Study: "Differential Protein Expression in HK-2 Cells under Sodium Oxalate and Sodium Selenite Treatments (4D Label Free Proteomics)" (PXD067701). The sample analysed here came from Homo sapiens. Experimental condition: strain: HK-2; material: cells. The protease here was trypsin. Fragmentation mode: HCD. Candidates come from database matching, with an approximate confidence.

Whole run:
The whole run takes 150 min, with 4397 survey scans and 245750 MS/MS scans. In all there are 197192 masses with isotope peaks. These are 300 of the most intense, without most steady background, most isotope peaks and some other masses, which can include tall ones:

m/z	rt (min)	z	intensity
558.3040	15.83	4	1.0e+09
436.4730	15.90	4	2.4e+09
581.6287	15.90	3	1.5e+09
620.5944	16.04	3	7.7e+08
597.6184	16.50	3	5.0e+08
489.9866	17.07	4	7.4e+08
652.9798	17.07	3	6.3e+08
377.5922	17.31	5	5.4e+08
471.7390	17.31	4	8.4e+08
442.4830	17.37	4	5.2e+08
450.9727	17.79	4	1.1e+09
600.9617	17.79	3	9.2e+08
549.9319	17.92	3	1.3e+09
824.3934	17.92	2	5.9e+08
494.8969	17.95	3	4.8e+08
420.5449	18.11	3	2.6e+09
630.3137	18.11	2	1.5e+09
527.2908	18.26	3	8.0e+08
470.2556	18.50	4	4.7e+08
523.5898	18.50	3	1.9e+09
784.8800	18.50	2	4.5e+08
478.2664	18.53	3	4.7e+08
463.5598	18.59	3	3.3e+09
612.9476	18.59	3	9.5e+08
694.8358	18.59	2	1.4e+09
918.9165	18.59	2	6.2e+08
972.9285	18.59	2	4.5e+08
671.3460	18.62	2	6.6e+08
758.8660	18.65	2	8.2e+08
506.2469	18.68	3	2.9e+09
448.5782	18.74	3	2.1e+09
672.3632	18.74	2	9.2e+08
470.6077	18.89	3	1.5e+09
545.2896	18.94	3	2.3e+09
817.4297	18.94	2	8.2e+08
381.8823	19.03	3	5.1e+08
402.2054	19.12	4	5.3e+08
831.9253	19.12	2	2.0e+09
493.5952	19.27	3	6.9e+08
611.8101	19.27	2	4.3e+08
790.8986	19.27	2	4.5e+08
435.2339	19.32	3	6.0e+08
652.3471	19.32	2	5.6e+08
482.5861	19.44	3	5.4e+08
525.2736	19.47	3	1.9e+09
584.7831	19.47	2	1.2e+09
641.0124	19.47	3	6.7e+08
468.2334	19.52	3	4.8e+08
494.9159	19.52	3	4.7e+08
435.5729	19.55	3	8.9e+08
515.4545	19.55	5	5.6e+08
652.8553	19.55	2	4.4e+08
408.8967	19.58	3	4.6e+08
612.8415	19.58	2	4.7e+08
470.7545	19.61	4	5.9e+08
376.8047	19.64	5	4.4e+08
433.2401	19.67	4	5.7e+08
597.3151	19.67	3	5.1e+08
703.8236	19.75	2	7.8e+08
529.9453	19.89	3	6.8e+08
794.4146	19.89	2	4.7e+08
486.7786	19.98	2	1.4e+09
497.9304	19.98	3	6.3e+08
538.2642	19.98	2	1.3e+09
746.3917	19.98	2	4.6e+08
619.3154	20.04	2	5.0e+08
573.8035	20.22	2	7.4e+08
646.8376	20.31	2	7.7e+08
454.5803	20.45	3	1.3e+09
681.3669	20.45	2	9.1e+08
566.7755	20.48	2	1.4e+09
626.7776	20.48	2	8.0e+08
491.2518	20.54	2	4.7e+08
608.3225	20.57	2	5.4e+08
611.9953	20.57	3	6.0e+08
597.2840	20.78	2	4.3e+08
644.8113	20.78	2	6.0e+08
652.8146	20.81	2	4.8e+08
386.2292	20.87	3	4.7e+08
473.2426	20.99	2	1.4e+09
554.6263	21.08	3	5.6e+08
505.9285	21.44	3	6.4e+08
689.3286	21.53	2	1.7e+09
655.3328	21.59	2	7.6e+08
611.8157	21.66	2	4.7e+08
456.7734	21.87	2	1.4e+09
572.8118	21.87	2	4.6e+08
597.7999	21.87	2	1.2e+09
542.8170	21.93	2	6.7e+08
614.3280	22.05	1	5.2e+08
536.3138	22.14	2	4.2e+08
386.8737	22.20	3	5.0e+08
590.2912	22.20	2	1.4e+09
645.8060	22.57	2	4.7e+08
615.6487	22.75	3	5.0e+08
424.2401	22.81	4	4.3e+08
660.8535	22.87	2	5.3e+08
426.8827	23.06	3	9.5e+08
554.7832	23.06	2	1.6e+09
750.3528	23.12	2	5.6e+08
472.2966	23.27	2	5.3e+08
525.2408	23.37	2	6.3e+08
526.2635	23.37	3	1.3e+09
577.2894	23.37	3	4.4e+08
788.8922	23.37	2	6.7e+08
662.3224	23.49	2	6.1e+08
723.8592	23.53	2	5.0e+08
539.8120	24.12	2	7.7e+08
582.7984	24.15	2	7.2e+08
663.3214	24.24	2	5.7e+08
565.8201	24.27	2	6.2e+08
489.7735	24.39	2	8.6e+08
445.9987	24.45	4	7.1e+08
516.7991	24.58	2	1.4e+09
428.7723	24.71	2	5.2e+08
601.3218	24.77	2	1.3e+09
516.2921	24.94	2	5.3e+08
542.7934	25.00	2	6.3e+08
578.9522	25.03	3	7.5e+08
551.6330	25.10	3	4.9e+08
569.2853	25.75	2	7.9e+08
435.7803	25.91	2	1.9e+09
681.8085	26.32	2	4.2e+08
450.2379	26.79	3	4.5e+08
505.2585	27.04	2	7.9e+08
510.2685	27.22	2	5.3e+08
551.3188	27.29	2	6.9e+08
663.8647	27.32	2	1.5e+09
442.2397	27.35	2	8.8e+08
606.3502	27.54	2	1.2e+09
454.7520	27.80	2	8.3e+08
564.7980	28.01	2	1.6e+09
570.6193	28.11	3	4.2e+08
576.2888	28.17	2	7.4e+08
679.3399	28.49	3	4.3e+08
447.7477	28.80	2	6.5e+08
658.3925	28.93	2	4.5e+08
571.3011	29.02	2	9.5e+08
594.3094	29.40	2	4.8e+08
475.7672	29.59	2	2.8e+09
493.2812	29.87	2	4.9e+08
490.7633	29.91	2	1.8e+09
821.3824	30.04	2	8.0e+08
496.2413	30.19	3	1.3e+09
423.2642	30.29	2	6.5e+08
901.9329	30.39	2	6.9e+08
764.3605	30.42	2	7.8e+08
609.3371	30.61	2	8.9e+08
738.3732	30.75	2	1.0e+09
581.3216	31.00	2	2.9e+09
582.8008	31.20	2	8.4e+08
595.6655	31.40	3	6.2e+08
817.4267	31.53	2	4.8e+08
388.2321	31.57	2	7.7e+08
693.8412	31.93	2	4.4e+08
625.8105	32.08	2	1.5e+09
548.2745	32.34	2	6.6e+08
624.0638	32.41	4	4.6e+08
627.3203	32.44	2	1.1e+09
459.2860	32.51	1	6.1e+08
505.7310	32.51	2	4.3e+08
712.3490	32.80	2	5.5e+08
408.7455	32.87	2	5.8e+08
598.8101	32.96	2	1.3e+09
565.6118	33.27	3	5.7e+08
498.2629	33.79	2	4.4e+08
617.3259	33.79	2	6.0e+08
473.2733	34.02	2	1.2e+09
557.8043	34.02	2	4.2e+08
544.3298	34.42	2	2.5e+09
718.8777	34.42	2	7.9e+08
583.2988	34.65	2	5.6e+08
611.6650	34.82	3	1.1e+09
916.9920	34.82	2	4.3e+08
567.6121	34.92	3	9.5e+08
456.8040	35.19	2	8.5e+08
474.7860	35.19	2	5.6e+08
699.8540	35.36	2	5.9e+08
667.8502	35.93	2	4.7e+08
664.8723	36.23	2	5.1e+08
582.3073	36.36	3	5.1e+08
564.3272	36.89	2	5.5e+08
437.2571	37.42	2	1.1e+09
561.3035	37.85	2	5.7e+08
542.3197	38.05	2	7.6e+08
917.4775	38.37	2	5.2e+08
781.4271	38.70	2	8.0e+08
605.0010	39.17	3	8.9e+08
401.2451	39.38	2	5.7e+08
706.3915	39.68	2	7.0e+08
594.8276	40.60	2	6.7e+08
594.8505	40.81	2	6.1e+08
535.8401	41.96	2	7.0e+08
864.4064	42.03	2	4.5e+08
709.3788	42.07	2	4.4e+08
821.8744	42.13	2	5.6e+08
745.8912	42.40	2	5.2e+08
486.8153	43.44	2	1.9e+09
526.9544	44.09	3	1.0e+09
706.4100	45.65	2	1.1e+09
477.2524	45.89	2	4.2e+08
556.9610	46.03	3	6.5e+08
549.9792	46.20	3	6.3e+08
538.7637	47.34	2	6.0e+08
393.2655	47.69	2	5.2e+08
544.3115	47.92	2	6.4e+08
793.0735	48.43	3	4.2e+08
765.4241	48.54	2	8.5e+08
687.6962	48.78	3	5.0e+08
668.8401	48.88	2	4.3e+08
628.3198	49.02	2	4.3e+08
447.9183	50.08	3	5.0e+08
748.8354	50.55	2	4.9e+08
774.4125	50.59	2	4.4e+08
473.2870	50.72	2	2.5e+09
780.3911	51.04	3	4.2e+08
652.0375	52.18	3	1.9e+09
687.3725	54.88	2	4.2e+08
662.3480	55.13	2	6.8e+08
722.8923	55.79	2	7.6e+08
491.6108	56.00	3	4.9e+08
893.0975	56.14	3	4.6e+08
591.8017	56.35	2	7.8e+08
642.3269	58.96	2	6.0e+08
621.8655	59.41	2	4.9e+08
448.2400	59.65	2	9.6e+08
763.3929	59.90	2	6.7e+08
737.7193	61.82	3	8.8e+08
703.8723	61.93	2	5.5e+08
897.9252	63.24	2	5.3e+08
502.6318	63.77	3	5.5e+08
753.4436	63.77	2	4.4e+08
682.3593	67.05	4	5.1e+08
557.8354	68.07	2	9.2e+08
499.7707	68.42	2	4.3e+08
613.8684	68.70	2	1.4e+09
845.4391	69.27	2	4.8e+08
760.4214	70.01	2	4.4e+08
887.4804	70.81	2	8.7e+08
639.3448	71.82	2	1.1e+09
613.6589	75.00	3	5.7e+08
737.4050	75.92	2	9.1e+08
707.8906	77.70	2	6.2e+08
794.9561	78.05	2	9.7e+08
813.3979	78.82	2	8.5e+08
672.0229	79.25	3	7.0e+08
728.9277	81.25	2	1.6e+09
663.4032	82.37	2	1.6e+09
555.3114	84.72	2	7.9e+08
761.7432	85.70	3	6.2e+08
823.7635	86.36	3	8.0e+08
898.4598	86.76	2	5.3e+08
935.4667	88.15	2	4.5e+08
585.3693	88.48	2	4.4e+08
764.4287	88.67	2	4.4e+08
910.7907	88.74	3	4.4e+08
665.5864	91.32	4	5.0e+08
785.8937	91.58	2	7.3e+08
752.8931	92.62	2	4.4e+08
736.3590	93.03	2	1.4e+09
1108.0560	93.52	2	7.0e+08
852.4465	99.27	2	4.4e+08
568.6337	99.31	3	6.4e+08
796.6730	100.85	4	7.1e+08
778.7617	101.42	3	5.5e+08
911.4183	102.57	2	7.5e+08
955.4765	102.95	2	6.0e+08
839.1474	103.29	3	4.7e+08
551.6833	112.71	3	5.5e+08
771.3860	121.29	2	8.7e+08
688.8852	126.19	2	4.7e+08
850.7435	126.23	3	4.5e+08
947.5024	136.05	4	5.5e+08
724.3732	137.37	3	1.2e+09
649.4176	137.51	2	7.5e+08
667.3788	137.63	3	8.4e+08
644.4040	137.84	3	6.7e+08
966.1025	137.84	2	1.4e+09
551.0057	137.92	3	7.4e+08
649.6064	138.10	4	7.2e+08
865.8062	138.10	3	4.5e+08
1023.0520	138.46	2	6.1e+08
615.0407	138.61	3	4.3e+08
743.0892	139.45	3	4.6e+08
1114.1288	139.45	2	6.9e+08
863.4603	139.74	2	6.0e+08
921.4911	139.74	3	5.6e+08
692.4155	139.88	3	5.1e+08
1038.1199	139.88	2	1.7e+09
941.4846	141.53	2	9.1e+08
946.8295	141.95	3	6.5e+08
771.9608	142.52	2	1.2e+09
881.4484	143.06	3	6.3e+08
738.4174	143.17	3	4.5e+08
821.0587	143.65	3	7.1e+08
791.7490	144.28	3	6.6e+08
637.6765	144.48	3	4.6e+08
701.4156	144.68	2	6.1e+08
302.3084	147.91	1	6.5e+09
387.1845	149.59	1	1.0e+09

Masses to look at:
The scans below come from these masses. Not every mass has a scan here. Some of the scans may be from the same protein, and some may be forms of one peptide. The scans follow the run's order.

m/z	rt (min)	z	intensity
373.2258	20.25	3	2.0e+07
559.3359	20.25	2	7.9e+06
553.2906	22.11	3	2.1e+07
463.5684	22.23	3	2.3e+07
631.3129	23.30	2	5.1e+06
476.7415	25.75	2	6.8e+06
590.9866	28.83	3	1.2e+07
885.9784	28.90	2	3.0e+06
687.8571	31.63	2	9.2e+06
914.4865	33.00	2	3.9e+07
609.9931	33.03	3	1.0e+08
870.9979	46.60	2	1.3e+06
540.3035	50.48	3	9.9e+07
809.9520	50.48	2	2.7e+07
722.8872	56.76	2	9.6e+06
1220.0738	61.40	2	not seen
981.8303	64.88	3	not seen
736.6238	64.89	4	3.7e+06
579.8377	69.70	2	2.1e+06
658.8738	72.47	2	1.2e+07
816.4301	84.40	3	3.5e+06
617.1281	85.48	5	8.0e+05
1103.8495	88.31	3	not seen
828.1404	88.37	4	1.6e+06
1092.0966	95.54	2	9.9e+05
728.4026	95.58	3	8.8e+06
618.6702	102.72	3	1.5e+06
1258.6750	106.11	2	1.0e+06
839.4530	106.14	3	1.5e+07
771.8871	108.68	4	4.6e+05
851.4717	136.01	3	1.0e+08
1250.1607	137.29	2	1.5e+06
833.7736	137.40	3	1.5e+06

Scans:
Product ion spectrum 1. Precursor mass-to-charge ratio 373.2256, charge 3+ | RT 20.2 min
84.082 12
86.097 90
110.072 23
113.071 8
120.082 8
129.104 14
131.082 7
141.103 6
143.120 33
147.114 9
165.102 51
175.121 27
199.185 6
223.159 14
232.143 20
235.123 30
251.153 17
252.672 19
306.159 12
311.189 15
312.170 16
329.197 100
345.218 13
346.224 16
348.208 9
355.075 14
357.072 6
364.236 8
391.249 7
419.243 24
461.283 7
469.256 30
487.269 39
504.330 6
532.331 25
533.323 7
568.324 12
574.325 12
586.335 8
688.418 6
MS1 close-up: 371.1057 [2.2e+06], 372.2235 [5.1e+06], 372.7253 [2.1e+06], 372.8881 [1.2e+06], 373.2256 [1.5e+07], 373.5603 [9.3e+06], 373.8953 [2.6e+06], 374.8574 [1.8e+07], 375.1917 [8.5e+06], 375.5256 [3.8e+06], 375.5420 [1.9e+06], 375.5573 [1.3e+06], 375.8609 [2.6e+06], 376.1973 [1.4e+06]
What each peak is: 175.121 -> y(1)+ +R | 232.143 -> y(2)+ +G | 329.197 -> y(3)+ +P | 165.102 -> y(3)++ | 487.269 -> y(5)+ +GT | 586.335 -> y(6)+ +V | 306.159 -> b(3)+ +APH | 419.243 -> b(4)+ +I | 532.331 -> b(5)+ +I | 688.418 -> b(7)+ +VG | 312.170 -> y(3)-NH3+ | 469.256 -> y(5)-H2O+ | 568.324 -> y(6)-H2O+ | 141.103 -> a(2)+ | 391.249 -> a(4)+ | 223.159 -> int HI-CO | 235.123 -> int PH | 251.153 -> int HI | 348.208 -> int PHI | 364.236 -> int HII | 86.097 -> immonium L/I | 110.072 -> immonium H
Putative peptide: APHIIVGTPGR
Certainty: near certain
Alternatives: none

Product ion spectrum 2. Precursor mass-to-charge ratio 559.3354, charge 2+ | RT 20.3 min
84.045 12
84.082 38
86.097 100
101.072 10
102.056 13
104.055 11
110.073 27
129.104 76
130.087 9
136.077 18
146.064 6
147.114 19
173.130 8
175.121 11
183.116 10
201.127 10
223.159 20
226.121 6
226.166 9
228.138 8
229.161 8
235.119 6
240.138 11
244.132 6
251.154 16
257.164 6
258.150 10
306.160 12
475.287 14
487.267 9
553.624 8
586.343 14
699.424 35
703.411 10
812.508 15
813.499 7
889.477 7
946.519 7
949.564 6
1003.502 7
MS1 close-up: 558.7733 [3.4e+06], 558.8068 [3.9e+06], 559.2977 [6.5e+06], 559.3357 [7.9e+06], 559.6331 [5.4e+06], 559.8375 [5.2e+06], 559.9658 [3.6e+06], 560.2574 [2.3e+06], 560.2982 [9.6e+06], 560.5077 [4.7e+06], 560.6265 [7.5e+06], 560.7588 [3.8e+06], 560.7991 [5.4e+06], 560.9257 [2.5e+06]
Same neutral mass as scan 1, at another charge and at about the same time. Recurring here: scan 1's b(3)+, y(1)+, y(5)+ and y(6)+.
What each peak is: 175.121 -> y(1)+ +R | 487.267 -> y(5)+ | 586.343 -> y(6)+ +V | 699.424 -> y(7)+ +I | 812.508 -> y(8)+ +I | 949.564 -> y(9)+ +H | 475.287 -> y(9)++ | 306.160 -> b(3)+ +APH | 86.097 -> immonium L/I | 110.073 -> immonium H
Putative peptide: APHIIVGTPGR
Certainty: near certain
Alternatives: none

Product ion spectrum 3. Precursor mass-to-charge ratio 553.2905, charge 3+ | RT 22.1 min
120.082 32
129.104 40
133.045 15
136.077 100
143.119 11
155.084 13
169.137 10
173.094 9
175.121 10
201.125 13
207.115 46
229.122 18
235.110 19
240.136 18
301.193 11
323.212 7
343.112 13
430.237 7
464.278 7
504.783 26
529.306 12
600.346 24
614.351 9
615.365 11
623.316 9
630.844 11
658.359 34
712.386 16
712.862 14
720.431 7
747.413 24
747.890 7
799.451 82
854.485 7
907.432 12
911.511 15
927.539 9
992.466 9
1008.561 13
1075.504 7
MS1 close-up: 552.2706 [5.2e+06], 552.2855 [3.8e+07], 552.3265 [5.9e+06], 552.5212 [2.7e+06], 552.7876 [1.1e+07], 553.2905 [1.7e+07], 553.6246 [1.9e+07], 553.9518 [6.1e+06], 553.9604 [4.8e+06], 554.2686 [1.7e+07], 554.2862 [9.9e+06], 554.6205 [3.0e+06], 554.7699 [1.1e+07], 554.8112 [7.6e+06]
What each peak is: 175.121 -> y(1)+ +R | 615.365 -> y(5)+ | 799.451 -> y(7)+ +PS | 927.539 -> y(8)+ +K | 464.278 -> y(8)++ | 630.844 -> y(11)++ +GFE | 747.890 -> y(13)++ +AY | 235.110 -> b(2)+ +YA | 207.115 -> a(2)+ | 120.082 -> immonium F | 136.077 -> immonium Y
Putative peptide: YAYGFEKPSAIQQR
Certainty: near certain
Alternatives: none

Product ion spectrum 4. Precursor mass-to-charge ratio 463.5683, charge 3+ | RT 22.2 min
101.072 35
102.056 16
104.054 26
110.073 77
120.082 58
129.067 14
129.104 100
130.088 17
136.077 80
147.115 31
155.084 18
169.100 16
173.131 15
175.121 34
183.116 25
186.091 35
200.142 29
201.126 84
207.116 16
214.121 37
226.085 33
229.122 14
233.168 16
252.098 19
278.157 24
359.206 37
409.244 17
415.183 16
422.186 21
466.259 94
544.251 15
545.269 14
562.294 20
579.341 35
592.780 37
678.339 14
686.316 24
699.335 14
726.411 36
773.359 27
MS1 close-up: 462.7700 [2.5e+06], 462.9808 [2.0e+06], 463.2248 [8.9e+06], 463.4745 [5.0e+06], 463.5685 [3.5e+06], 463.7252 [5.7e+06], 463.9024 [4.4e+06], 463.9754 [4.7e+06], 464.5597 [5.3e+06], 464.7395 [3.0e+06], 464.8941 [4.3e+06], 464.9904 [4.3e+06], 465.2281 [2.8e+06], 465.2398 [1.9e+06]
What each peak is: 175.121 -> y(1)+ +R | 466.259 -> y(4)+ +GPH | 579.341 -> y(5)+ +I | 726.411 -> y(6)+ +F | 226.085 -> b(2)-H2O+ | 102.056 -> a(1)+ | 101.072 -> immonium Q | 110.073 -> immonium H | 120.082 -> immonium F | 136.077 -> immonium Y
Putative peptide: ENAYGQFIGPHR
Certainty: likely
Alternatives: none

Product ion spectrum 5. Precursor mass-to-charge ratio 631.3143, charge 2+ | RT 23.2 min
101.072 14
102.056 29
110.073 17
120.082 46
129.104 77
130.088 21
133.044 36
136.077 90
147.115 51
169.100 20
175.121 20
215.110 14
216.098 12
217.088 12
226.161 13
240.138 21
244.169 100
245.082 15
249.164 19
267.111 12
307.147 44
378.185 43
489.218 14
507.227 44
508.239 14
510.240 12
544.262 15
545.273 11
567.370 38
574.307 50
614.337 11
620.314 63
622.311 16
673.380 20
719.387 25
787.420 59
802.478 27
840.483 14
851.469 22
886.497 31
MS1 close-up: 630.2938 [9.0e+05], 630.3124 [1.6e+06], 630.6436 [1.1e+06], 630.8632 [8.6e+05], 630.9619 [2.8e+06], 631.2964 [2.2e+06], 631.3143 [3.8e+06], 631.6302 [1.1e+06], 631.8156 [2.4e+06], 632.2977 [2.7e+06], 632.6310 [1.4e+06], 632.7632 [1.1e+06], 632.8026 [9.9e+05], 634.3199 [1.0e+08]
What each peak is: 147.115 -> y(1)+ +K | 244.169 -> y(2)+ +P | 574.307 -> y(5)+ +GC[+57.0215]I | 673.380 -> y(6)+ +V | 787.420 -> y(7)+ +N | 886.497 -> y(8)+ +V | 216.098 -> b(3)+ +GGT | 129.104 -> y(1)-H2O+ | 130.088 -> y(1)-NH3+ | 622.311 -> precursor-H2O++ | 133.044 -> immonium C(cam)
Putative peptide: GGTC[+57.0215]VNVGC[+57.0215]IPK
Certainty: near certain
Alternatives: none

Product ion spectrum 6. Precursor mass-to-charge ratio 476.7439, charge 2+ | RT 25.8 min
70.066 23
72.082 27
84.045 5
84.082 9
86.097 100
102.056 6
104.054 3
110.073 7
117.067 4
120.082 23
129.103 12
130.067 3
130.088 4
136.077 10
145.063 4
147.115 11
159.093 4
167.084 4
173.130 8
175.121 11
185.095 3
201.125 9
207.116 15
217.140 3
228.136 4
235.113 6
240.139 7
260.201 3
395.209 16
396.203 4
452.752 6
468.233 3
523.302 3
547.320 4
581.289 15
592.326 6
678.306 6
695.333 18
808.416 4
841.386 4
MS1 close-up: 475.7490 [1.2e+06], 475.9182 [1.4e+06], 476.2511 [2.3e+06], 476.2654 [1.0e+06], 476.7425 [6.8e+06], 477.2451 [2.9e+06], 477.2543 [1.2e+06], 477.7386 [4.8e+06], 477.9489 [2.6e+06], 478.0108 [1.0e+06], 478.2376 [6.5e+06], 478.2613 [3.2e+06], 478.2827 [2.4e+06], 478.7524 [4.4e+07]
What each peak is: 175.121 -> y(1)+ +R | 395.209 -> y(3)+ +GY | 581.289 -> y(4)+ +W | 695.333 -> y(5)+ +N | 808.416 -> y(6)+ +L | 145.063 -> b(2)+ +GS | 678.306 -> y(5)-NH3+ | 396.203 -> y(6)-NH3++ | 240.139 -> b(3)-H2O+ | 117.067 -> a(2)+ | 173.130 -> int SL-CO | 201.125 -> int SL | 228.136 -> int LN | 86.097 -> immonium L/I | 136.077 -> immonium Y | 159.093 -> immonium W
Putative peptide: GSLNWGYR
Certainty: near certain
Alternatives: none

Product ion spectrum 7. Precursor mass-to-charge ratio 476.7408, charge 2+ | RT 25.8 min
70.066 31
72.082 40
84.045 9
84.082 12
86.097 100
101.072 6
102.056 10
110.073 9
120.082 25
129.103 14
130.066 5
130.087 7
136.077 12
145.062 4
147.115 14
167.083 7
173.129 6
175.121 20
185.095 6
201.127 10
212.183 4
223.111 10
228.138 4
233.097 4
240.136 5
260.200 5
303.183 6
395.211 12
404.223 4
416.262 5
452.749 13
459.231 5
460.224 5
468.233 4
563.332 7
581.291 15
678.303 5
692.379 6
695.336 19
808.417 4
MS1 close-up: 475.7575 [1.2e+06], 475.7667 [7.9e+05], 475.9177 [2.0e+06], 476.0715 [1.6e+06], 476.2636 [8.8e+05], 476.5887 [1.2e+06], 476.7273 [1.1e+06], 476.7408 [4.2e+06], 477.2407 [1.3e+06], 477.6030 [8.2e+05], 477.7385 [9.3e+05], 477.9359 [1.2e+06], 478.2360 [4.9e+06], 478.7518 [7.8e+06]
The same precursor as scan 6 and at about the same time. Shared peaks include scan 6's b(2)+, y(1)+, y(3)+, y(4)+, y(5)+ and y(6)+.
What each peak is: 175.121 -> y(1)+ +R | 395.211 -> y(3)+ +GY | 581.291 -> y(4)+ +W | 695.336 -> y(5)+ +N | 808.417 -> y(6)+ +L | 145.062 -> b(2)+ +GS | 678.303 -> y(5)-NH3+ | 240.136 -> b(3)-H2O+ | 468.233 -> precursor-NH3++ | 86.097 -> immonium L/I | 136.077 -> immonium Y
Putative peptide: GSLNWGYR
Certainty: near certain
Alternatives: none

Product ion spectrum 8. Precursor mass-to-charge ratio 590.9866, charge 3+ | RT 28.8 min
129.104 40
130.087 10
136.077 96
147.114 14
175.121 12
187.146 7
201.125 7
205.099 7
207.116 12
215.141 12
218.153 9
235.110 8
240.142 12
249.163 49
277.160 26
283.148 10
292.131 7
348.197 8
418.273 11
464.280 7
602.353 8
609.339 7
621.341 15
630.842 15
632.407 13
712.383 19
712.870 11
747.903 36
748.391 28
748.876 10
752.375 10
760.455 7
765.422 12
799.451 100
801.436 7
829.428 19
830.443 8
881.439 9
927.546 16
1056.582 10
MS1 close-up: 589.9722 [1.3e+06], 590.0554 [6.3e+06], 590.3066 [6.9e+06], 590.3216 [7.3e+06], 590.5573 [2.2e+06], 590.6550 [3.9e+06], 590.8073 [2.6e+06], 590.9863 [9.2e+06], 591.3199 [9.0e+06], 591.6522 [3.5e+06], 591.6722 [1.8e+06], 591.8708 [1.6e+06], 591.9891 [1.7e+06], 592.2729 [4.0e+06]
Relative to scan 3, this peptide measures about 113.09 Da heavier. Recurring here: scan 3's y(1)+, y(7)+, y(8)+, y(8)++, y(11)++ and y(13)++. Moved by the same mass: scan 3's b(2)+ to 348.197 (b(3)+ here).
What each peak is: 175.121 -> y(1)+ +R | 799.451 -> y(7)+ | 927.546 -> y(8)+ +K | 464.280 -> y(8)++ | 1056.582 -> y(9)+ +E | 630.842 -> y(11)++ +GF | 712.383 -> y(12)++ +Y | 747.903 -> y(13)++ +A | 829.428 -> y(14)++ +Y | 277.160 -> b(2)+ +IY | 348.197 -> b(3)+ +A | 249.163 -> a(2)+ | 205.099 -> int GF | 207.116 -> int YA-CO | 235.110 -> int YA | 292.131 -> int AYG | 136.077 -> immonium Y
Putative peptide: IYAYGFEKPSAIQQR
Certainty: near certain
Alternatives: none

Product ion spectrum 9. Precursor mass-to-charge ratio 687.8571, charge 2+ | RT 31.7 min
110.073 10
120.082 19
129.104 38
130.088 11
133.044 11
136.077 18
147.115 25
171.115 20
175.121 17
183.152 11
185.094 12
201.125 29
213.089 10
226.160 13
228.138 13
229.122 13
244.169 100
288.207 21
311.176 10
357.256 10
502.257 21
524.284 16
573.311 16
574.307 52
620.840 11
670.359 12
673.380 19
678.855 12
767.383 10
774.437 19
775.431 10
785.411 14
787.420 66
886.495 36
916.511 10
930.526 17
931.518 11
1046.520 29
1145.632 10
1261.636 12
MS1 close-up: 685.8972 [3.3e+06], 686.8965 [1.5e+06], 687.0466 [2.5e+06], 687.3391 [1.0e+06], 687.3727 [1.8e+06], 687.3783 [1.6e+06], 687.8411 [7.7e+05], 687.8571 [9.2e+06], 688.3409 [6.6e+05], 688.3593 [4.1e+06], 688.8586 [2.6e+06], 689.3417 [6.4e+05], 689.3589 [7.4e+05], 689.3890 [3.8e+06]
Relative to scan 5, the neutral mass is about 113.09 Da heavier. The peaks in common include that scan's y(1)+, y(2)+, y(5)+, y(6)+, y(7)+ and y(8)+.
What each peak is: 147.115 -> y(1)+ +K | 244.169 -> y(2)+ +P | 357.256 -> y(3)+ +I | 574.307 -> y(5)+ +GC[+57.0215] | 673.380 -> y(6)+ +V | 787.420 -> y(7)+ +N | 886.495 -> y(8)+ +V | 1046.520 -> y(9)+ +C[+57.0215] | 171.115 -> b(2)+ +LG | 228.138 -> b(3)+ +G | 129.104 -> y(1)-H2O+ | 130.088 -> y(1)-NH3+ | 226.160 -> y(2)-H2O+ | 311.176 -> b(4)-H2O+ | 678.855 -> precursor-H2O++ | 133.044 -> immonium C(cam)
Putative peptide: LGGTC[+57.0215]VNVGC[+57.0215]IPK
Certainty: near certain
Alternatives: none

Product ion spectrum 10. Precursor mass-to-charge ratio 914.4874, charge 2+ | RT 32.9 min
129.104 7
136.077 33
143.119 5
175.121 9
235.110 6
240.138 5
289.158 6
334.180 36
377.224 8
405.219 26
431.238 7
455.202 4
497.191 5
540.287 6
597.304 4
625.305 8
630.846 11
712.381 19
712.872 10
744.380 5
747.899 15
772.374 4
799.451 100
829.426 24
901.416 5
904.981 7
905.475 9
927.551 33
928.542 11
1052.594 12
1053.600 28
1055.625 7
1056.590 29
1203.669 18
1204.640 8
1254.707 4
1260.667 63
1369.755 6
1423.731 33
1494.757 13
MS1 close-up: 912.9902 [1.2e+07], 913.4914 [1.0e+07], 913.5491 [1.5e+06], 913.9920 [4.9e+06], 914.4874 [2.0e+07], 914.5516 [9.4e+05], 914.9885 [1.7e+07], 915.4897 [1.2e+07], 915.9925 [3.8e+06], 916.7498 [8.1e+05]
Against scan 8, the neutral mass is about 57.02 Da heavier. Recurring here: that scan's y(1)+, y(7)+, y(8)+, y(9)+, y(11)++, y(12)++, y(13)++ and y(14)++. Moved by the same mass: scan 8's b(2)+ to 334.180 (b(3)+ here), b(3)+ to 405.219 (b(4)+ here).
What each peak is: 175.121 -> y(1)+ +R | 431.238 -> y(3)+ +QQ | 799.451 -> y(7)+ | 927.551 -> y(8)+ +K | 1056.590 -> y(9)+ +E | 1203.669 -> y(10)+ +F | 1260.667 -> y(11)+ +G | 630.846 -> y(11)++ | 1423.731 -> y(12)+ +Y | 712.381 -> y(12)++ | 1494.757 -> y(13)+ +A | 747.899 -> y(13)++ | 829.426 -> y(14)++ +Y | 334.180 -> b(3)+ +GIY | 405.219 -> b(4)+ +A | 625.305 -> b(6)+ +YG | 772.374 -> b(7)+ +F | 901.416 -> b(8)+ +E | 143.119 -> a(2)+ | 377.224 -> a(4)+ | 744.380 -> a(7)+ | 905.475 -> precursor-H2O++ | 235.110 -> int YA | 136.077 -> immonium Y
Putative peptide: GIYAYGFEKPSAIQQR
Certainty: near certain
Alternatives: none

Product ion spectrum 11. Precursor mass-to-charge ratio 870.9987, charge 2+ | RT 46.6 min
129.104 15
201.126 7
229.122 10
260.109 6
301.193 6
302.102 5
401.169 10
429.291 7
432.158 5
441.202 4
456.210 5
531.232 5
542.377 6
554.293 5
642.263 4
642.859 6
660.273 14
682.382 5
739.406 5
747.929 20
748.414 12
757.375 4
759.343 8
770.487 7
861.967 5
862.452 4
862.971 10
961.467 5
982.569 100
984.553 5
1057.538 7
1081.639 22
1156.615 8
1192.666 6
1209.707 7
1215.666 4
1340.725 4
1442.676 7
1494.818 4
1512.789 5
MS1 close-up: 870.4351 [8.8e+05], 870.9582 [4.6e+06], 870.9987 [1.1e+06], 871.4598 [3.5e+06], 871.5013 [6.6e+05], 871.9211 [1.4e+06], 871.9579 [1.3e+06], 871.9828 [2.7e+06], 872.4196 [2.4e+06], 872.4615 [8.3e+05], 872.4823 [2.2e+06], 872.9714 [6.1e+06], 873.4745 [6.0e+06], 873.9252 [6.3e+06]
What each peak is: 1057.538 -> y(10)+ | 1156.615 -> y(11)+ +V | 642.859 -> y(12)++ +K | 747.929 -> y(14)++ +PI
Putative peptide: FVPIKVEQIEAGTPGR
Certainty: very likely
Alternatives: none

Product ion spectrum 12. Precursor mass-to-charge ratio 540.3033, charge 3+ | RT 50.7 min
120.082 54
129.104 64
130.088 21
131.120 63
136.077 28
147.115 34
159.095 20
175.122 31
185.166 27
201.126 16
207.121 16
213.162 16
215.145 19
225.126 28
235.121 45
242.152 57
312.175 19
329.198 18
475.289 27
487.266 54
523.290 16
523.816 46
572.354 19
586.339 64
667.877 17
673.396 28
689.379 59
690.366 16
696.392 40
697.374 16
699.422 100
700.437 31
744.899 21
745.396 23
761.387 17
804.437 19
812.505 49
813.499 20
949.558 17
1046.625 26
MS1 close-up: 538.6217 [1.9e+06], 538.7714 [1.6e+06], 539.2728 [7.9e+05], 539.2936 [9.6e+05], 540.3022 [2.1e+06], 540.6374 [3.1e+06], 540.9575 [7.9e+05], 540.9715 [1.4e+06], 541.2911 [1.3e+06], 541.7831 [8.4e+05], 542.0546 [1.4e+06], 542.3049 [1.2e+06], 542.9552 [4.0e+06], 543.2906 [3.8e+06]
Compared with scan 2, the neutral mass is about 501.23 Da heavier. Recurring here: that scan's y(1)+, y(5)+, y(6)+, y(7)+, y(8)+ and y(9)++.
What each peak is: 175.122 -> y(1)+ +R | 329.198 -> y(3)+ +PG | 487.266 -> y(5)+ +GT | 586.339 -> y(6)+ +V | 699.422 -> y(7)+ +I | 812.505 -> y(8)+ +I | 475.289 -> y(9)++ +H | 1046.625 -> y(10)+ +P | 523.816 -> y(10)++ | 689.379 -> y(13)++ +MEA | 242.152 -> b(2)+ +LQ | 312.175 -> y(3)-NH3+ | 744.899 -> y(14)-NH3++ | 225.126 -> b(2)-NH3+ | 185.166 -> int IV-CO | 213.162 -> int IV | 235.121 -> int PH | 745.396 -> y(14)-NH3++ M+1
Putative peptide: LQMEAPHIIVGTPGR
Certainty: near certain
Alternatives: none

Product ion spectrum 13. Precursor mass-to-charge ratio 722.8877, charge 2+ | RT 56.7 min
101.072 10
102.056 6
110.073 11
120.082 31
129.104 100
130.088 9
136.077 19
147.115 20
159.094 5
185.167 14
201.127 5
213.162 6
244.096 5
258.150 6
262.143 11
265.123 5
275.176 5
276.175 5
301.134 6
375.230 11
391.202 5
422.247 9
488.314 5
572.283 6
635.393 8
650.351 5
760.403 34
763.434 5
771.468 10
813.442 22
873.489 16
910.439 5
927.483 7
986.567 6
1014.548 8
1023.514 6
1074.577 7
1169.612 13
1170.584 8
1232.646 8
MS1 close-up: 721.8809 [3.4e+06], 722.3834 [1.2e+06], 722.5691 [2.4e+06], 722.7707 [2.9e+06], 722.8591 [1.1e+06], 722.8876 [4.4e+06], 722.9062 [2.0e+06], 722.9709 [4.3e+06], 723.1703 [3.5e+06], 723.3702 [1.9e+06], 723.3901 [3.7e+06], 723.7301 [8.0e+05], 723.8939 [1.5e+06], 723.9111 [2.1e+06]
What each peak is: 147.115 -> y(1)+ +K | 275.176 -> y(2)+ +Q | 422.247 -> y(3)+ +F | 650.351 -> y(5)+ +DI | 1169.612 -> y(9)+ | 276.175 -> b(2)+ +FK | 391.202 -> b(3)+ +D | 910.439 -> b(7)+ | 1023.514 -> b(8)+ +I | 1170.584 -> b(9)+ +F | 129.104 -> y(1)-H2O+ | 130.088 -> y(1)-NH3+ | 258.150 -> y(2)-NH3+ | 101.072 -> immonium Q | 120.082 -> immonium F | 136.077 -> immonium Y
Putative peptide: FKDQIYDIFQK
Certainty: near certain
Alternatives: none

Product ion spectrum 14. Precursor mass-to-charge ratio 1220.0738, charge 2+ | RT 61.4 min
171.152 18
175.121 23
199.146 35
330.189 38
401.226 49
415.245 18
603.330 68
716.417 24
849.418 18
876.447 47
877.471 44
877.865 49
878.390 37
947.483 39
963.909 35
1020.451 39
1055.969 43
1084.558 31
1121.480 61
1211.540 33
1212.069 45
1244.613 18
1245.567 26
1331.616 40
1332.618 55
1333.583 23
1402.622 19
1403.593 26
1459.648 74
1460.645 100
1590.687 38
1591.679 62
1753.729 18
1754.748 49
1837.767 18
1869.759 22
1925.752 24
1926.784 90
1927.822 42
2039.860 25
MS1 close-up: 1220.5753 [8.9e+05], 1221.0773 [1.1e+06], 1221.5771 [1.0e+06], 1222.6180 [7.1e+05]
What each peak is: 175.121 -> y(1)+ +R | 603.330 -> y(6)+ | 716.417 -> y(7)+ +I | 876.447 -> y(8)+ +C[+57.0215] | 947.483 -> y(9)+ +A | 1084.558 -> y(10)+ +H | 1331.616 -> y(12)+ +SC[+57.0215] | 1402.622 -> y(13)+ +A | 1459.648 -> y(14)+ +G | 1590.687 -> y(15)+ +M | 199.146 -> b(2)+ +VV | 330.189 -> b(3)+ +M | 401.226 -> b(4)+ +A | 849.418 -> b(8)+ | 171.152 -> a(2)+ | 1211.540 -> precursor-NH3++ | 415.245 -> int VMAL | 1332.618 -> y(12)+ M+1 | 1460.645 -> y(14)+ M+1 | 1591.679 -> y(15)+ M+1
Putative peptide: VVMALGDYMGASC[+57.0215]HAC[+57.0215]IGGTNVR
Certainty: near certain
Alternatives: none

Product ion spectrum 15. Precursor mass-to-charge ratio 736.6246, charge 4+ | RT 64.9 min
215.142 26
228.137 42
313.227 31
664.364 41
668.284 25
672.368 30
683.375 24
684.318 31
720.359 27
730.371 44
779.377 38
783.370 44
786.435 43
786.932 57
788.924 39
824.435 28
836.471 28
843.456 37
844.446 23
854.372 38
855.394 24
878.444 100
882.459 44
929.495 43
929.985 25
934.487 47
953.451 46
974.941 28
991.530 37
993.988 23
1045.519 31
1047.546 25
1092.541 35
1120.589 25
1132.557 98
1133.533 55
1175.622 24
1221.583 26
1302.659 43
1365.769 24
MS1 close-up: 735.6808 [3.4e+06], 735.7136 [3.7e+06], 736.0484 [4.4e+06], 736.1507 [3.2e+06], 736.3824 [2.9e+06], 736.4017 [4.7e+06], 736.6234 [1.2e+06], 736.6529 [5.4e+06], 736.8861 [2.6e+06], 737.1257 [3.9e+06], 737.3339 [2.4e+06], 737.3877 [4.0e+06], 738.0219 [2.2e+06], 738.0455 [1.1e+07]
What each peak is: 683.375 -> y(12)++ | 788.924 -> y(14)++ +PN | 824.435 -> y(15)++ +A | 668.284 -> b(5)+ | 854.372 -> b(6)+ +W | 684.318 -> b(11)++
Putative peptide: IHEC[+57.0215]QWVVEDAPNPDVLLSHKDDVK
Certainty: toss-up
Alternatives: none

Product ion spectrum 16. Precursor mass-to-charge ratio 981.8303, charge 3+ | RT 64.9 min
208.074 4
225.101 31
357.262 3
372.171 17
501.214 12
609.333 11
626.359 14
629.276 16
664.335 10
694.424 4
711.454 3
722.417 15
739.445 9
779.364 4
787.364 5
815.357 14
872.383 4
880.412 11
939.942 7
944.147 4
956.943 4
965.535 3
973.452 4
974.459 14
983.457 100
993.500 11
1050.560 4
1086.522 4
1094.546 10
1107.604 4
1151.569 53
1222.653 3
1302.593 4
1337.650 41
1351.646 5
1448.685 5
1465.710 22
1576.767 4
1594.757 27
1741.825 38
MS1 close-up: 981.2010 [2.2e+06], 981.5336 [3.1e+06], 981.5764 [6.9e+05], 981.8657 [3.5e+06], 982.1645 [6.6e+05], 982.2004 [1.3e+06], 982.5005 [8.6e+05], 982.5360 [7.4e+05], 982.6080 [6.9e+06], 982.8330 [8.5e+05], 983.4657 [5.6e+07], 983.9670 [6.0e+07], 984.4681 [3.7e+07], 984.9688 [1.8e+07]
What each peak is: none
Putative peptide: IHEC[+57.0215]QWVVEDAPNPDVLLSHKDDVK
Certainty: toss-up
Alternatives: none

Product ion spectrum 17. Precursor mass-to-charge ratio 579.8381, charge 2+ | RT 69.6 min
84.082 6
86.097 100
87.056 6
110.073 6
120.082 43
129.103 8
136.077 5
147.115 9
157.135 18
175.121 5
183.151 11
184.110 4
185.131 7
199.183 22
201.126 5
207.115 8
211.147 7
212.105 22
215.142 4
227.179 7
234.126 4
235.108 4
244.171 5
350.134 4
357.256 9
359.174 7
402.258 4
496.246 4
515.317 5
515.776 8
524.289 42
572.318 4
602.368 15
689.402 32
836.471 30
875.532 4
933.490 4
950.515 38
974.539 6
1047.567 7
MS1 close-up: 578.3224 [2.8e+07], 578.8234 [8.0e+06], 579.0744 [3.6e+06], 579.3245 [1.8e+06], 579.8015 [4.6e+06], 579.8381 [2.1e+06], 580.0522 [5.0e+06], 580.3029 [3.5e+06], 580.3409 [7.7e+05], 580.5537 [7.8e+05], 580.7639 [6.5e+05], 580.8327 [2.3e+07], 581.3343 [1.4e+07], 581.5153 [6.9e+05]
What each peak is: none
Putative peptide: no peptide assigned

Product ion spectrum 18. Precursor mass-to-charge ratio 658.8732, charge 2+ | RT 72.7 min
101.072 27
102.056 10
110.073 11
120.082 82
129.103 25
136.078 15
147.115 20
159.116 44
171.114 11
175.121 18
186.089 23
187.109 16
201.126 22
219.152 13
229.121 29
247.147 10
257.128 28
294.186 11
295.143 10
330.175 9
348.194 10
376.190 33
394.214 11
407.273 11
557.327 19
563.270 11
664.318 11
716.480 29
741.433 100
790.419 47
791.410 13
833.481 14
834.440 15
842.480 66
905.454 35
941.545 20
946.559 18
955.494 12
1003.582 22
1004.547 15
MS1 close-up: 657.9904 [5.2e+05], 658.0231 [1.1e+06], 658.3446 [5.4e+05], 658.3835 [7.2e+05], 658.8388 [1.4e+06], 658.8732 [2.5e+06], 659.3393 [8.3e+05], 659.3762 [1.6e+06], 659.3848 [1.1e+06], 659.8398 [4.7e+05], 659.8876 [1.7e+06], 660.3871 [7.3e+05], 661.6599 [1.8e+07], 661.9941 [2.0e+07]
What each peak is: 175.121 -> y(1)+ +R | 741.433 -> y(7)+ | 842.480 -> y(8)+ +T | 941.545 -> y(9)+ +V | 229.121 -> b(2)+ +LD | 376.190 -> b(3)+ +F | 201.126 -> a(2)+ | 348.194 -> a(3)+ | 171.114 -> int LG | 219.152 -> int FV-CO | 247.147 -> int FV | 120.082 -> immonium F
Putative peptide: LDFVTPTPLGTR
Certainty: very likely
Alternatives: none

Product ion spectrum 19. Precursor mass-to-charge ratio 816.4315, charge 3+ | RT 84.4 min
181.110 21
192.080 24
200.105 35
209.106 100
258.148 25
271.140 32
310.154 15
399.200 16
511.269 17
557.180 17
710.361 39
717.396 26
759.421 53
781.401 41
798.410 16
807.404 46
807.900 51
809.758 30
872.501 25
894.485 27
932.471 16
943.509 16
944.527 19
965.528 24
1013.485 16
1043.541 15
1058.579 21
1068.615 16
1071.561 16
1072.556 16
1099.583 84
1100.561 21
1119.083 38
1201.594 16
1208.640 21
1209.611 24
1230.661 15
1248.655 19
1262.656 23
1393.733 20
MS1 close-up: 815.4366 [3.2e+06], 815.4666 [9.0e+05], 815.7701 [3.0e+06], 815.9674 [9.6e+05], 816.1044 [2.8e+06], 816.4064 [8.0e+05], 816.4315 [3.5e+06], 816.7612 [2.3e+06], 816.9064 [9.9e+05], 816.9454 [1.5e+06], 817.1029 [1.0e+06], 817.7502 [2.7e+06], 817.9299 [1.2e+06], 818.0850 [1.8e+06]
What each peak is: 511.269 -> y(6)+ | 710.361 -> y(8)+ +AQ | 781.401 -> y(9)+ +A | 894.485 -> y(10)+ +L | 965.528 -> y(11)+ +A | 932.471 -> y(20)++ | 200.105 -> b(3)+ +GAA | 271.140 -> b(4)+ +A | 399.200 -> b(5)+ +Q | 1013.485 -> b(11)+ | 209.106 -> y(2)-H2O+
Putative peptide: GAAAQGQTQTVAAQAQALAAQAAAAAH
Certainty: very likely
Alternatives: none

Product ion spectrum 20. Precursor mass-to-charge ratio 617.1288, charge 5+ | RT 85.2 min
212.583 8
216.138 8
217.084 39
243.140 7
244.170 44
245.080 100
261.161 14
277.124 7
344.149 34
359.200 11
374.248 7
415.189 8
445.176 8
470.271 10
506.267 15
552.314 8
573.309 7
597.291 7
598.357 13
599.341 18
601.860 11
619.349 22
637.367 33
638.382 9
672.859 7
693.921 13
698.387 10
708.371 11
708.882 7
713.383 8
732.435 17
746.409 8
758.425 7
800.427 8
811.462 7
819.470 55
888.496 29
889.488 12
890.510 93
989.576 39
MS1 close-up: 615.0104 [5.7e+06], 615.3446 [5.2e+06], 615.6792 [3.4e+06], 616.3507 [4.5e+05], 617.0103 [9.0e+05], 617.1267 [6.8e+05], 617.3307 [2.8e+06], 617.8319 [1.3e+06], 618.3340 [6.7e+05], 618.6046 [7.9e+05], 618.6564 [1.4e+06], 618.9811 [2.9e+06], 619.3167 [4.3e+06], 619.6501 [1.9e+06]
What each peak is: 573.309 -> y(12)++ | 672.859 -> y(14)++ +AQ | 708.371 -> y(15)++ +A | 800.427 -> y(17)++ +AL
Putative peptide: GAAAQGQTQTVAAQAQALAAQAAAAAHAAQAHR
Certainty: toss-up
Alternatives: none

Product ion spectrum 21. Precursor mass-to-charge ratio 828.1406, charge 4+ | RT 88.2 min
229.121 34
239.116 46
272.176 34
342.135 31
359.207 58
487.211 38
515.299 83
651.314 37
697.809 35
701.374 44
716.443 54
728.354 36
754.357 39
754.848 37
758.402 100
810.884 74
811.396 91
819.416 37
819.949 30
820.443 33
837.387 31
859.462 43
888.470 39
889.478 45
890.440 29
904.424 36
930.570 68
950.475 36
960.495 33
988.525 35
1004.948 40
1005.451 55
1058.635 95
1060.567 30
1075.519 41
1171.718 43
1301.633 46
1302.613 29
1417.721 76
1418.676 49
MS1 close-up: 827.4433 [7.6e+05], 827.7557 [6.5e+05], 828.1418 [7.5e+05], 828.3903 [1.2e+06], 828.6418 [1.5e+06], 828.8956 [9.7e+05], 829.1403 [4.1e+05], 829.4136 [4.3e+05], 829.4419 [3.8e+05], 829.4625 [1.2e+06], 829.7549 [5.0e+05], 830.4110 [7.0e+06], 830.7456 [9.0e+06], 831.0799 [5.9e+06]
What each peak is: 272.176 -> y(2)+ +PR | 359.207 -> y(3)+ +S | 515.299 -> y(5)+ +GV | 701.374 -> y(6)+ +W | 758.402 -> y(7)+ +G | 859.462 -> y(8)+ +T | 960.495 -> y(9)+ +T | 1075.519 -> y(10)+ +D | 1301.633 -> y(12)+ +PE | 651.314 -> y(12)++ | 697.809 -> b(12)++ | 754.357 -> b(13)++ +L | 810.884 -> b(14)++ +L | 1004.948 -> b(17)++ +WSD | 342.135 -> int DPE | 1005.451 -> b(17)++ M+1
Putative peptide: KQEVPHDGPMC[+57.0215]DLLWSDPEDTTGWGVSPR
Certainty: very likely
Alternatives: none

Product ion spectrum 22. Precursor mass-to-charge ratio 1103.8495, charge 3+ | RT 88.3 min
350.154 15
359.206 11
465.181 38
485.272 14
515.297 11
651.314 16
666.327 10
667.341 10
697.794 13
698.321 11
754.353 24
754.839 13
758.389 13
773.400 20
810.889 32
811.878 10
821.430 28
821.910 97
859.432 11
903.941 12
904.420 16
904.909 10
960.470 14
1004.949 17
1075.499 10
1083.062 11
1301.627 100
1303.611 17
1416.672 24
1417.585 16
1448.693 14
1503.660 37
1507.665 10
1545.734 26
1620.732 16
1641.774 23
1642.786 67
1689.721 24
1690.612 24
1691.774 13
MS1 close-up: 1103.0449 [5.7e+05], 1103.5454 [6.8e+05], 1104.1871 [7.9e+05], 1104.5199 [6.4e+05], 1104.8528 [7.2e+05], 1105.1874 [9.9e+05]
Same neutral mass as scan 21, in a different charge state and at about the same time. The peaks in common include that scan's b(14)++, b(17)++, y(3)+, y(5)+, y(7)+, y(10)+, y(12)+ and y(12)++.
What each peak is: 359.206 -> y(3)+ +SPR | 515.297 -> y(5)+ +GV | 758.389 -> y(7)+ +GW | 859.432 -> y(8)+ +T | 1075.499 -> y(10)+ +DT | 1301.627 -> y(12)+ +PE | 651.314 -> y(12)++ | 1503.660 -> y(14)+ +SD | 1689.721 -> y(15)+ +W | 485.272 -> b(4)+ | 697.794 -> b(12)++ | 1507.665 -> b(13)+ +L | 1620.732 -> b(14)+ +L | 810.889 -> b(14)++ | 1004.949 -> b(17)++ +WSD | 1417.585 -> b(25)-H2O++
Putative peptide: KQEVPHDGPMC[+57.0215]DLLWSDPEDTTGWGVSPR
Certainty: very likely
Alternatives: none

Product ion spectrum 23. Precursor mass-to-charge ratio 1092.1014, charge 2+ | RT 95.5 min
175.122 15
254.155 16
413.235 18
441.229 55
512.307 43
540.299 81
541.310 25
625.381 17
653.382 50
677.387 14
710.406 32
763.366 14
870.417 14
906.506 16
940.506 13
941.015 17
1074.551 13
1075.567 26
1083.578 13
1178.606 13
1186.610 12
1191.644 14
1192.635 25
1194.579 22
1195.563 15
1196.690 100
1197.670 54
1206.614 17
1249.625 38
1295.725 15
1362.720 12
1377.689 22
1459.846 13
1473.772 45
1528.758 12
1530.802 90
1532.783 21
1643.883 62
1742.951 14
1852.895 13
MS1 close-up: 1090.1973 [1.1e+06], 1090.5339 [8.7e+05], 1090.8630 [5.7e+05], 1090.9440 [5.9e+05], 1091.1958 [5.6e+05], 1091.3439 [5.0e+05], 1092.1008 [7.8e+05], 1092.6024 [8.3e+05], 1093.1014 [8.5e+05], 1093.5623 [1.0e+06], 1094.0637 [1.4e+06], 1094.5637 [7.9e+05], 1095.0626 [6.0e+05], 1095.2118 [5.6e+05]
What each peak is: 677.387 -> y(7)+ | 906.506 -> y(9)+ +TQ | 1191.644 -> y(12)+ +GEV | 1473.772 -> y(15)+ +PNA | 1530.802 -> y(16)+ +G | 1643.883 -> y(17)+ +L | 1742.951 -> y(18)+ +V | 940.506 -> y(19)++ +H | 441.229 -> b(4)+ | 540.299 -> b(5)+ +V | 653.382 -> b(6)+ +L | 710.406 -> b(7)+ +G | 1178.606 -> b(12)+ | 413.235 -> a(4)+ | 1083.578 -> precursor-NH3++ | 941.015 -> y(19)++ M+1
Putative peptide: VGFHVLGPNAGEVTQGFAAALK
Certainty: very likely
Alternatives: none

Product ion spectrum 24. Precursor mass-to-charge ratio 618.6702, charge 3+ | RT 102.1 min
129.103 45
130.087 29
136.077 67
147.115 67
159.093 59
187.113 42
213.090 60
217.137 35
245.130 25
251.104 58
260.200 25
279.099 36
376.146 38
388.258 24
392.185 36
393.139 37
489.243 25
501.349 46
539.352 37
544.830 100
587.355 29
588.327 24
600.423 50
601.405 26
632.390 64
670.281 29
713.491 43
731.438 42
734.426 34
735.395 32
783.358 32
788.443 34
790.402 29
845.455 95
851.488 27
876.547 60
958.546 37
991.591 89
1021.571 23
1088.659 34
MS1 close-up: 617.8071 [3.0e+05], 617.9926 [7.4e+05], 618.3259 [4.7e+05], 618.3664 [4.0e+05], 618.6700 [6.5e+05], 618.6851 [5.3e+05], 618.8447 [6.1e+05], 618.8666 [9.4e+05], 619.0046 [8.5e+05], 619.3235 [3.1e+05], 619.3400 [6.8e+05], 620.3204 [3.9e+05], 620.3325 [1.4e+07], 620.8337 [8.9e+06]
What each peak is: 147.115 -> y(1)+ +K | 587.355 -> y(7)+ | 845.455 -> y(11)+ | 958.546 -> y(12)+ +I | 788.443 -> y(17)++ | 279.099 -> b(2)+ +YD | 670.281 -> b(5)+ +YDL | 783.358 -> b(6)+ +I | 129.103 -> y(1)-H2O+ | 130.087 -> y(1)-NH3+ | 251.104 -> a(2)+ | 392.185 -> int YDL | 136.077 -> immonium Y
Putative peptide: YDYDLIIIGGGSGGLAAAK
Certainty: very likely
Alternatives: none

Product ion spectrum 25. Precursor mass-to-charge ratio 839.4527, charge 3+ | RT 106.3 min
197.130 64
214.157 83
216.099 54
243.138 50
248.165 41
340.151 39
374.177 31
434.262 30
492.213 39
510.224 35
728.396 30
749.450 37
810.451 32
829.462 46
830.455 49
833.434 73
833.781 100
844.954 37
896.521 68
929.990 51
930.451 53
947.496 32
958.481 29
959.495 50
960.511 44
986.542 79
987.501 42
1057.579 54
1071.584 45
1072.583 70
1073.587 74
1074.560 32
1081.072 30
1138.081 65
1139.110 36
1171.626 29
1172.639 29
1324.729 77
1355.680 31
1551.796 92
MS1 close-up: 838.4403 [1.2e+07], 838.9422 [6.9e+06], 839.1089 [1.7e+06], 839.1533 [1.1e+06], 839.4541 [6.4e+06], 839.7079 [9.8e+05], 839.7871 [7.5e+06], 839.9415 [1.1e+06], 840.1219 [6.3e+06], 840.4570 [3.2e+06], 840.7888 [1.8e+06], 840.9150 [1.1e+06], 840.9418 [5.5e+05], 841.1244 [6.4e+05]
What each peak is: 248.165 -> y(2)+ +TK | 434.262 -> y(4)+ +SV | 749.450 -> y(7)+ +TTL | 896.521 -> y(8)+ +F | 1355.680 -> y(12)+ | 1551.796 -> y(14)+ +PV | 844.954 -> y(15)++ +H | 929.990 -> y(17)++ +GI | 986.542 -> y(18)++ +I | 1138.081 -> y(21)++ +DST | 1071.584 -> y(20)-H2O++ | 340.151 -> b(3)-NH3+ | 810.451 -> b(8)-H2O+ | 947.496 -> b(9)-H2O+ | 214.157 -> a(2)+ | 833.434 -> precursor-H2O+++ | 833.781 -> precursor-NH3+++ | 197.130 -> int PV
Putative peptide: QLDSTIGIHPVC[+57.0215]AEVFTTLSVTK
Certainty: very likely
Alternatives: none

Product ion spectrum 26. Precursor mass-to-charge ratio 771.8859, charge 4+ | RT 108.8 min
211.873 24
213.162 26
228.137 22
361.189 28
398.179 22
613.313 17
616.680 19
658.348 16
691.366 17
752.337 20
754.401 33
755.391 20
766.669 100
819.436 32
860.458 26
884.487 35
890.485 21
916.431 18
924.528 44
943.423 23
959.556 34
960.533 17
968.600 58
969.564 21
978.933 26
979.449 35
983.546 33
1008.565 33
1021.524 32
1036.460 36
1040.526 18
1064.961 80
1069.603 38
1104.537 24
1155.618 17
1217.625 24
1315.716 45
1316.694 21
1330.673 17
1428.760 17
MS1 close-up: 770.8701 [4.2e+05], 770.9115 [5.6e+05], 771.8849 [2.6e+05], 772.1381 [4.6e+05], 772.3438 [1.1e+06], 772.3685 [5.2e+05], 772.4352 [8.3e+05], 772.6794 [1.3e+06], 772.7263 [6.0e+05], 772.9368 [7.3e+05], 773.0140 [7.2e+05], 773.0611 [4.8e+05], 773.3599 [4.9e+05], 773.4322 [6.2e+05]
What each peak is: none
Putative peptide: not identified

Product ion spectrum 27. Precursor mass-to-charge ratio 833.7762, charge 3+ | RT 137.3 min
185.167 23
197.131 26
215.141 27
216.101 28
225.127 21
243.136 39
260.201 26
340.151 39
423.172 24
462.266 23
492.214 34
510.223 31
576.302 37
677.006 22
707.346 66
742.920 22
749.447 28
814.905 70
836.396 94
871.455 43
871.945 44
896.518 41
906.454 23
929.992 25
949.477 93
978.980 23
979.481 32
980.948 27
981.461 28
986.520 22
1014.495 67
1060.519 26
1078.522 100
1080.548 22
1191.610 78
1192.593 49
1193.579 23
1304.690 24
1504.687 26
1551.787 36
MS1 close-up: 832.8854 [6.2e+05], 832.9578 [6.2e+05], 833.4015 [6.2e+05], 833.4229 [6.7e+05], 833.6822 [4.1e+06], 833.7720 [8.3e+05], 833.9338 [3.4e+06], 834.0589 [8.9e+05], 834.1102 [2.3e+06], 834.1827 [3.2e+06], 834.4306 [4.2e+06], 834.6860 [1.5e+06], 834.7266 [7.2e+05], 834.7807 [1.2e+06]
Against scan 25, the neutral mass is about 17.03 Da lighter. Recurring here: that scan's y(7)+, y(8)+, y(14)+, y(17)++ and y(18)++.
What each peak is: 749.447 -> y(7)+ | 896.518 -> y(8)+ +F | 1551.787 -> y(14)+ | 929.992 -> y(17)++ +GIH | 986.520 -> y(18)++ +I | 225.127 -> b(2)+ +[-17.0265]-QL | 340.151 -> b(3)+ +D | 1504.687 -> b(14)+ | 510.223 -> b(5)-H2O+ | 197.131 -> a(2)+
Putative peptide: [-17.0265]-QLDSTIGIHPVC[+57.0215]AEVFTTLSVTK
Certainty: very likely
Alternatives: none

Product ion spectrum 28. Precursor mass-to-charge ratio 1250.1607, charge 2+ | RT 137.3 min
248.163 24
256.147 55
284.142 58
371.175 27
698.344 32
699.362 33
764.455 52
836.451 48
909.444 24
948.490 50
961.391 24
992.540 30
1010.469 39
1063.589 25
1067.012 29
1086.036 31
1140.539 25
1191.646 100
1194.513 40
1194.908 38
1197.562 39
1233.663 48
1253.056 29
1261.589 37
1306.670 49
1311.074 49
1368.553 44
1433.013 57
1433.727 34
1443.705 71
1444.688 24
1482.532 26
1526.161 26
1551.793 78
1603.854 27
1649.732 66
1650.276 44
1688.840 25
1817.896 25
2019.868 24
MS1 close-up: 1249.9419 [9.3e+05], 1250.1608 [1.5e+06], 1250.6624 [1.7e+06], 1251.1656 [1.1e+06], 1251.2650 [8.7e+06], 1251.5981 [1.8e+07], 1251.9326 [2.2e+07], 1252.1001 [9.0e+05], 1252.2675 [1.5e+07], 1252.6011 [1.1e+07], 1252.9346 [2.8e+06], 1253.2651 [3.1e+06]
What each peak is: 248.163 -> y(2)+ +TK | 1551.793 -> y(14)+ | 698.344 -> b(7)+ | 948.490 -> b(9)+ +IH
Putative peptide: [-17.0265]-QLDSTIGIHPVC[+57.0215]AEVFTTLSVTK
Certainty: toss-up
Alternatives: none

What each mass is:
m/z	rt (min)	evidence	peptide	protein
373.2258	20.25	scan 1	APHIIVGTPGR	EIF4A1
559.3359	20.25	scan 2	APHIIVGTPGR	EIF4A1
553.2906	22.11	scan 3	YAYGFEKPSAIQQR	EIF4A1 (or a close relative)
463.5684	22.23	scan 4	ENAYGQFIGPHR (uncertain)	TXNRD1, if the peptide is right
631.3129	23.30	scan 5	GGTC[+57.0215]VNVGC[+57.0215]IPK	TXNRD1 (or a close relative)
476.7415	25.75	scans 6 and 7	GSLNWGYR	TXNRD1
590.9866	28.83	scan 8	IYAYGFEKPSAIQQR	EIF4A1 (or a close relative)
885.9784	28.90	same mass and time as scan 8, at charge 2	IYAYGFEKPSAIQQR	EIF4A1 (or a close relative)
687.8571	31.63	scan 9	LGGTC[+57.0215]VNVGC[+57.0215]IPK	TXNRD1 (or a close relative)
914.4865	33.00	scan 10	GIYAYGFEKPSAIQQR	EIF4A1 (or a close relative)
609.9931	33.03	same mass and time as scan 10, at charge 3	GIYAYGFEKPSAIQQR	EIF4A1 (or a close relative)
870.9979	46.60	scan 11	FVPIKVEQIEAGTPGR	TXNRD1
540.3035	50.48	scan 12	LQMEAPHIIVGTPGR	EIF4A1
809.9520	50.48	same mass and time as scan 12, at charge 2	LQMEAPHIIVGTPGR	EIF4A1
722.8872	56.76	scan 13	FKDQIYDIFQK	EIF4A1
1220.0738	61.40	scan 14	VVMALGDYMGASC[+57.0215]HAC[+57.0215]IGGTNVR	EIF4A1
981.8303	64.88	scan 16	IHEC[+57.0215]QWVVEDAPNPDVLLSHKDDVK (uncertain)	NIBAN1, if the peptide is right
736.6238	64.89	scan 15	IHEC[+57.0215]QWVVEDAPNPDVLLSHKDDVK (uncertain)	NIBAN1, if the peptide is right
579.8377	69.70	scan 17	unassigned	-
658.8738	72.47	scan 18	LDFVTPTPLGTR	TXNRD1
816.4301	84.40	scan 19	GAAAQGQTQTVAAQAQALAAQAAAAAH	PI4K2A
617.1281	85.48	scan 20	GAAAQGQTQTVAAQAQALAAQAAAAAHAAQAHR (uncertain)	PI4K2A, if the peptide is right
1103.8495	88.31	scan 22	KQEVPHDGPMC[+57.0215]DLLWSDPEDTTGWGVSPR	PPP4C
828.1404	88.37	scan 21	KQEVPHDGPMC[+57.0215]DLLWSDPEDTTGWGVSPR	PPP4C
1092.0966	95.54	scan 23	VGFHVLGPNAGEVTQGFAAALK	TXNRD1
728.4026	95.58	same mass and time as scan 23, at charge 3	VGFHVLGPNAGEVTQGFAAALK	TXNRD1
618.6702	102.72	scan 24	YDYDLIIIGGGSGGLAAAK	TXNRD1
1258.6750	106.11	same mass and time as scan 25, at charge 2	QLDSTIGIHPVC[+57.0215]AEVFTTLSVTK	TXNRD1
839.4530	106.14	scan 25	QLDSTIGIHPVC[+57.0215]AEVFTTLSVTK	TXNRD1
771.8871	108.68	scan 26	unassigned	-
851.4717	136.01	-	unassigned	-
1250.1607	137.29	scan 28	[-17.0265]-QLDSTIGIHPVC[+57.0215]AEVFTTLSVTK (uncertain)	TXNRD1, if the peptide is right
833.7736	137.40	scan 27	[-17.0265]-QLDSTIGIHPVC[+57.0215]AEVFTTLSVTK	TXNRD1

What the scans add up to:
- Scans 1, 2, 3, 8, 10, 12, 13 and 14: 7 peptides of Eukaryotic initiation factor 4A-I (EIF4A1, P60842). These scans cover residues 46-61, 119-141, 147-161 and 192-202 of its 406 residues. 3 of the peptides could also come from a close relative.
- Scans 5, 6, 7, 9, 11, 18, 23, 24, 25 and 27: 8 peptides of Thioredoxin reductase 1, cytoplasmic (TXNRD1, Q16881). These scans cover residues 161-179, 191-202, 205-217, 260-267, 401-416, 586-607 and 614-636 of its 649 residues. 2 of the peptides could also come from a close relative. Scans 4 and 28 may belong here too.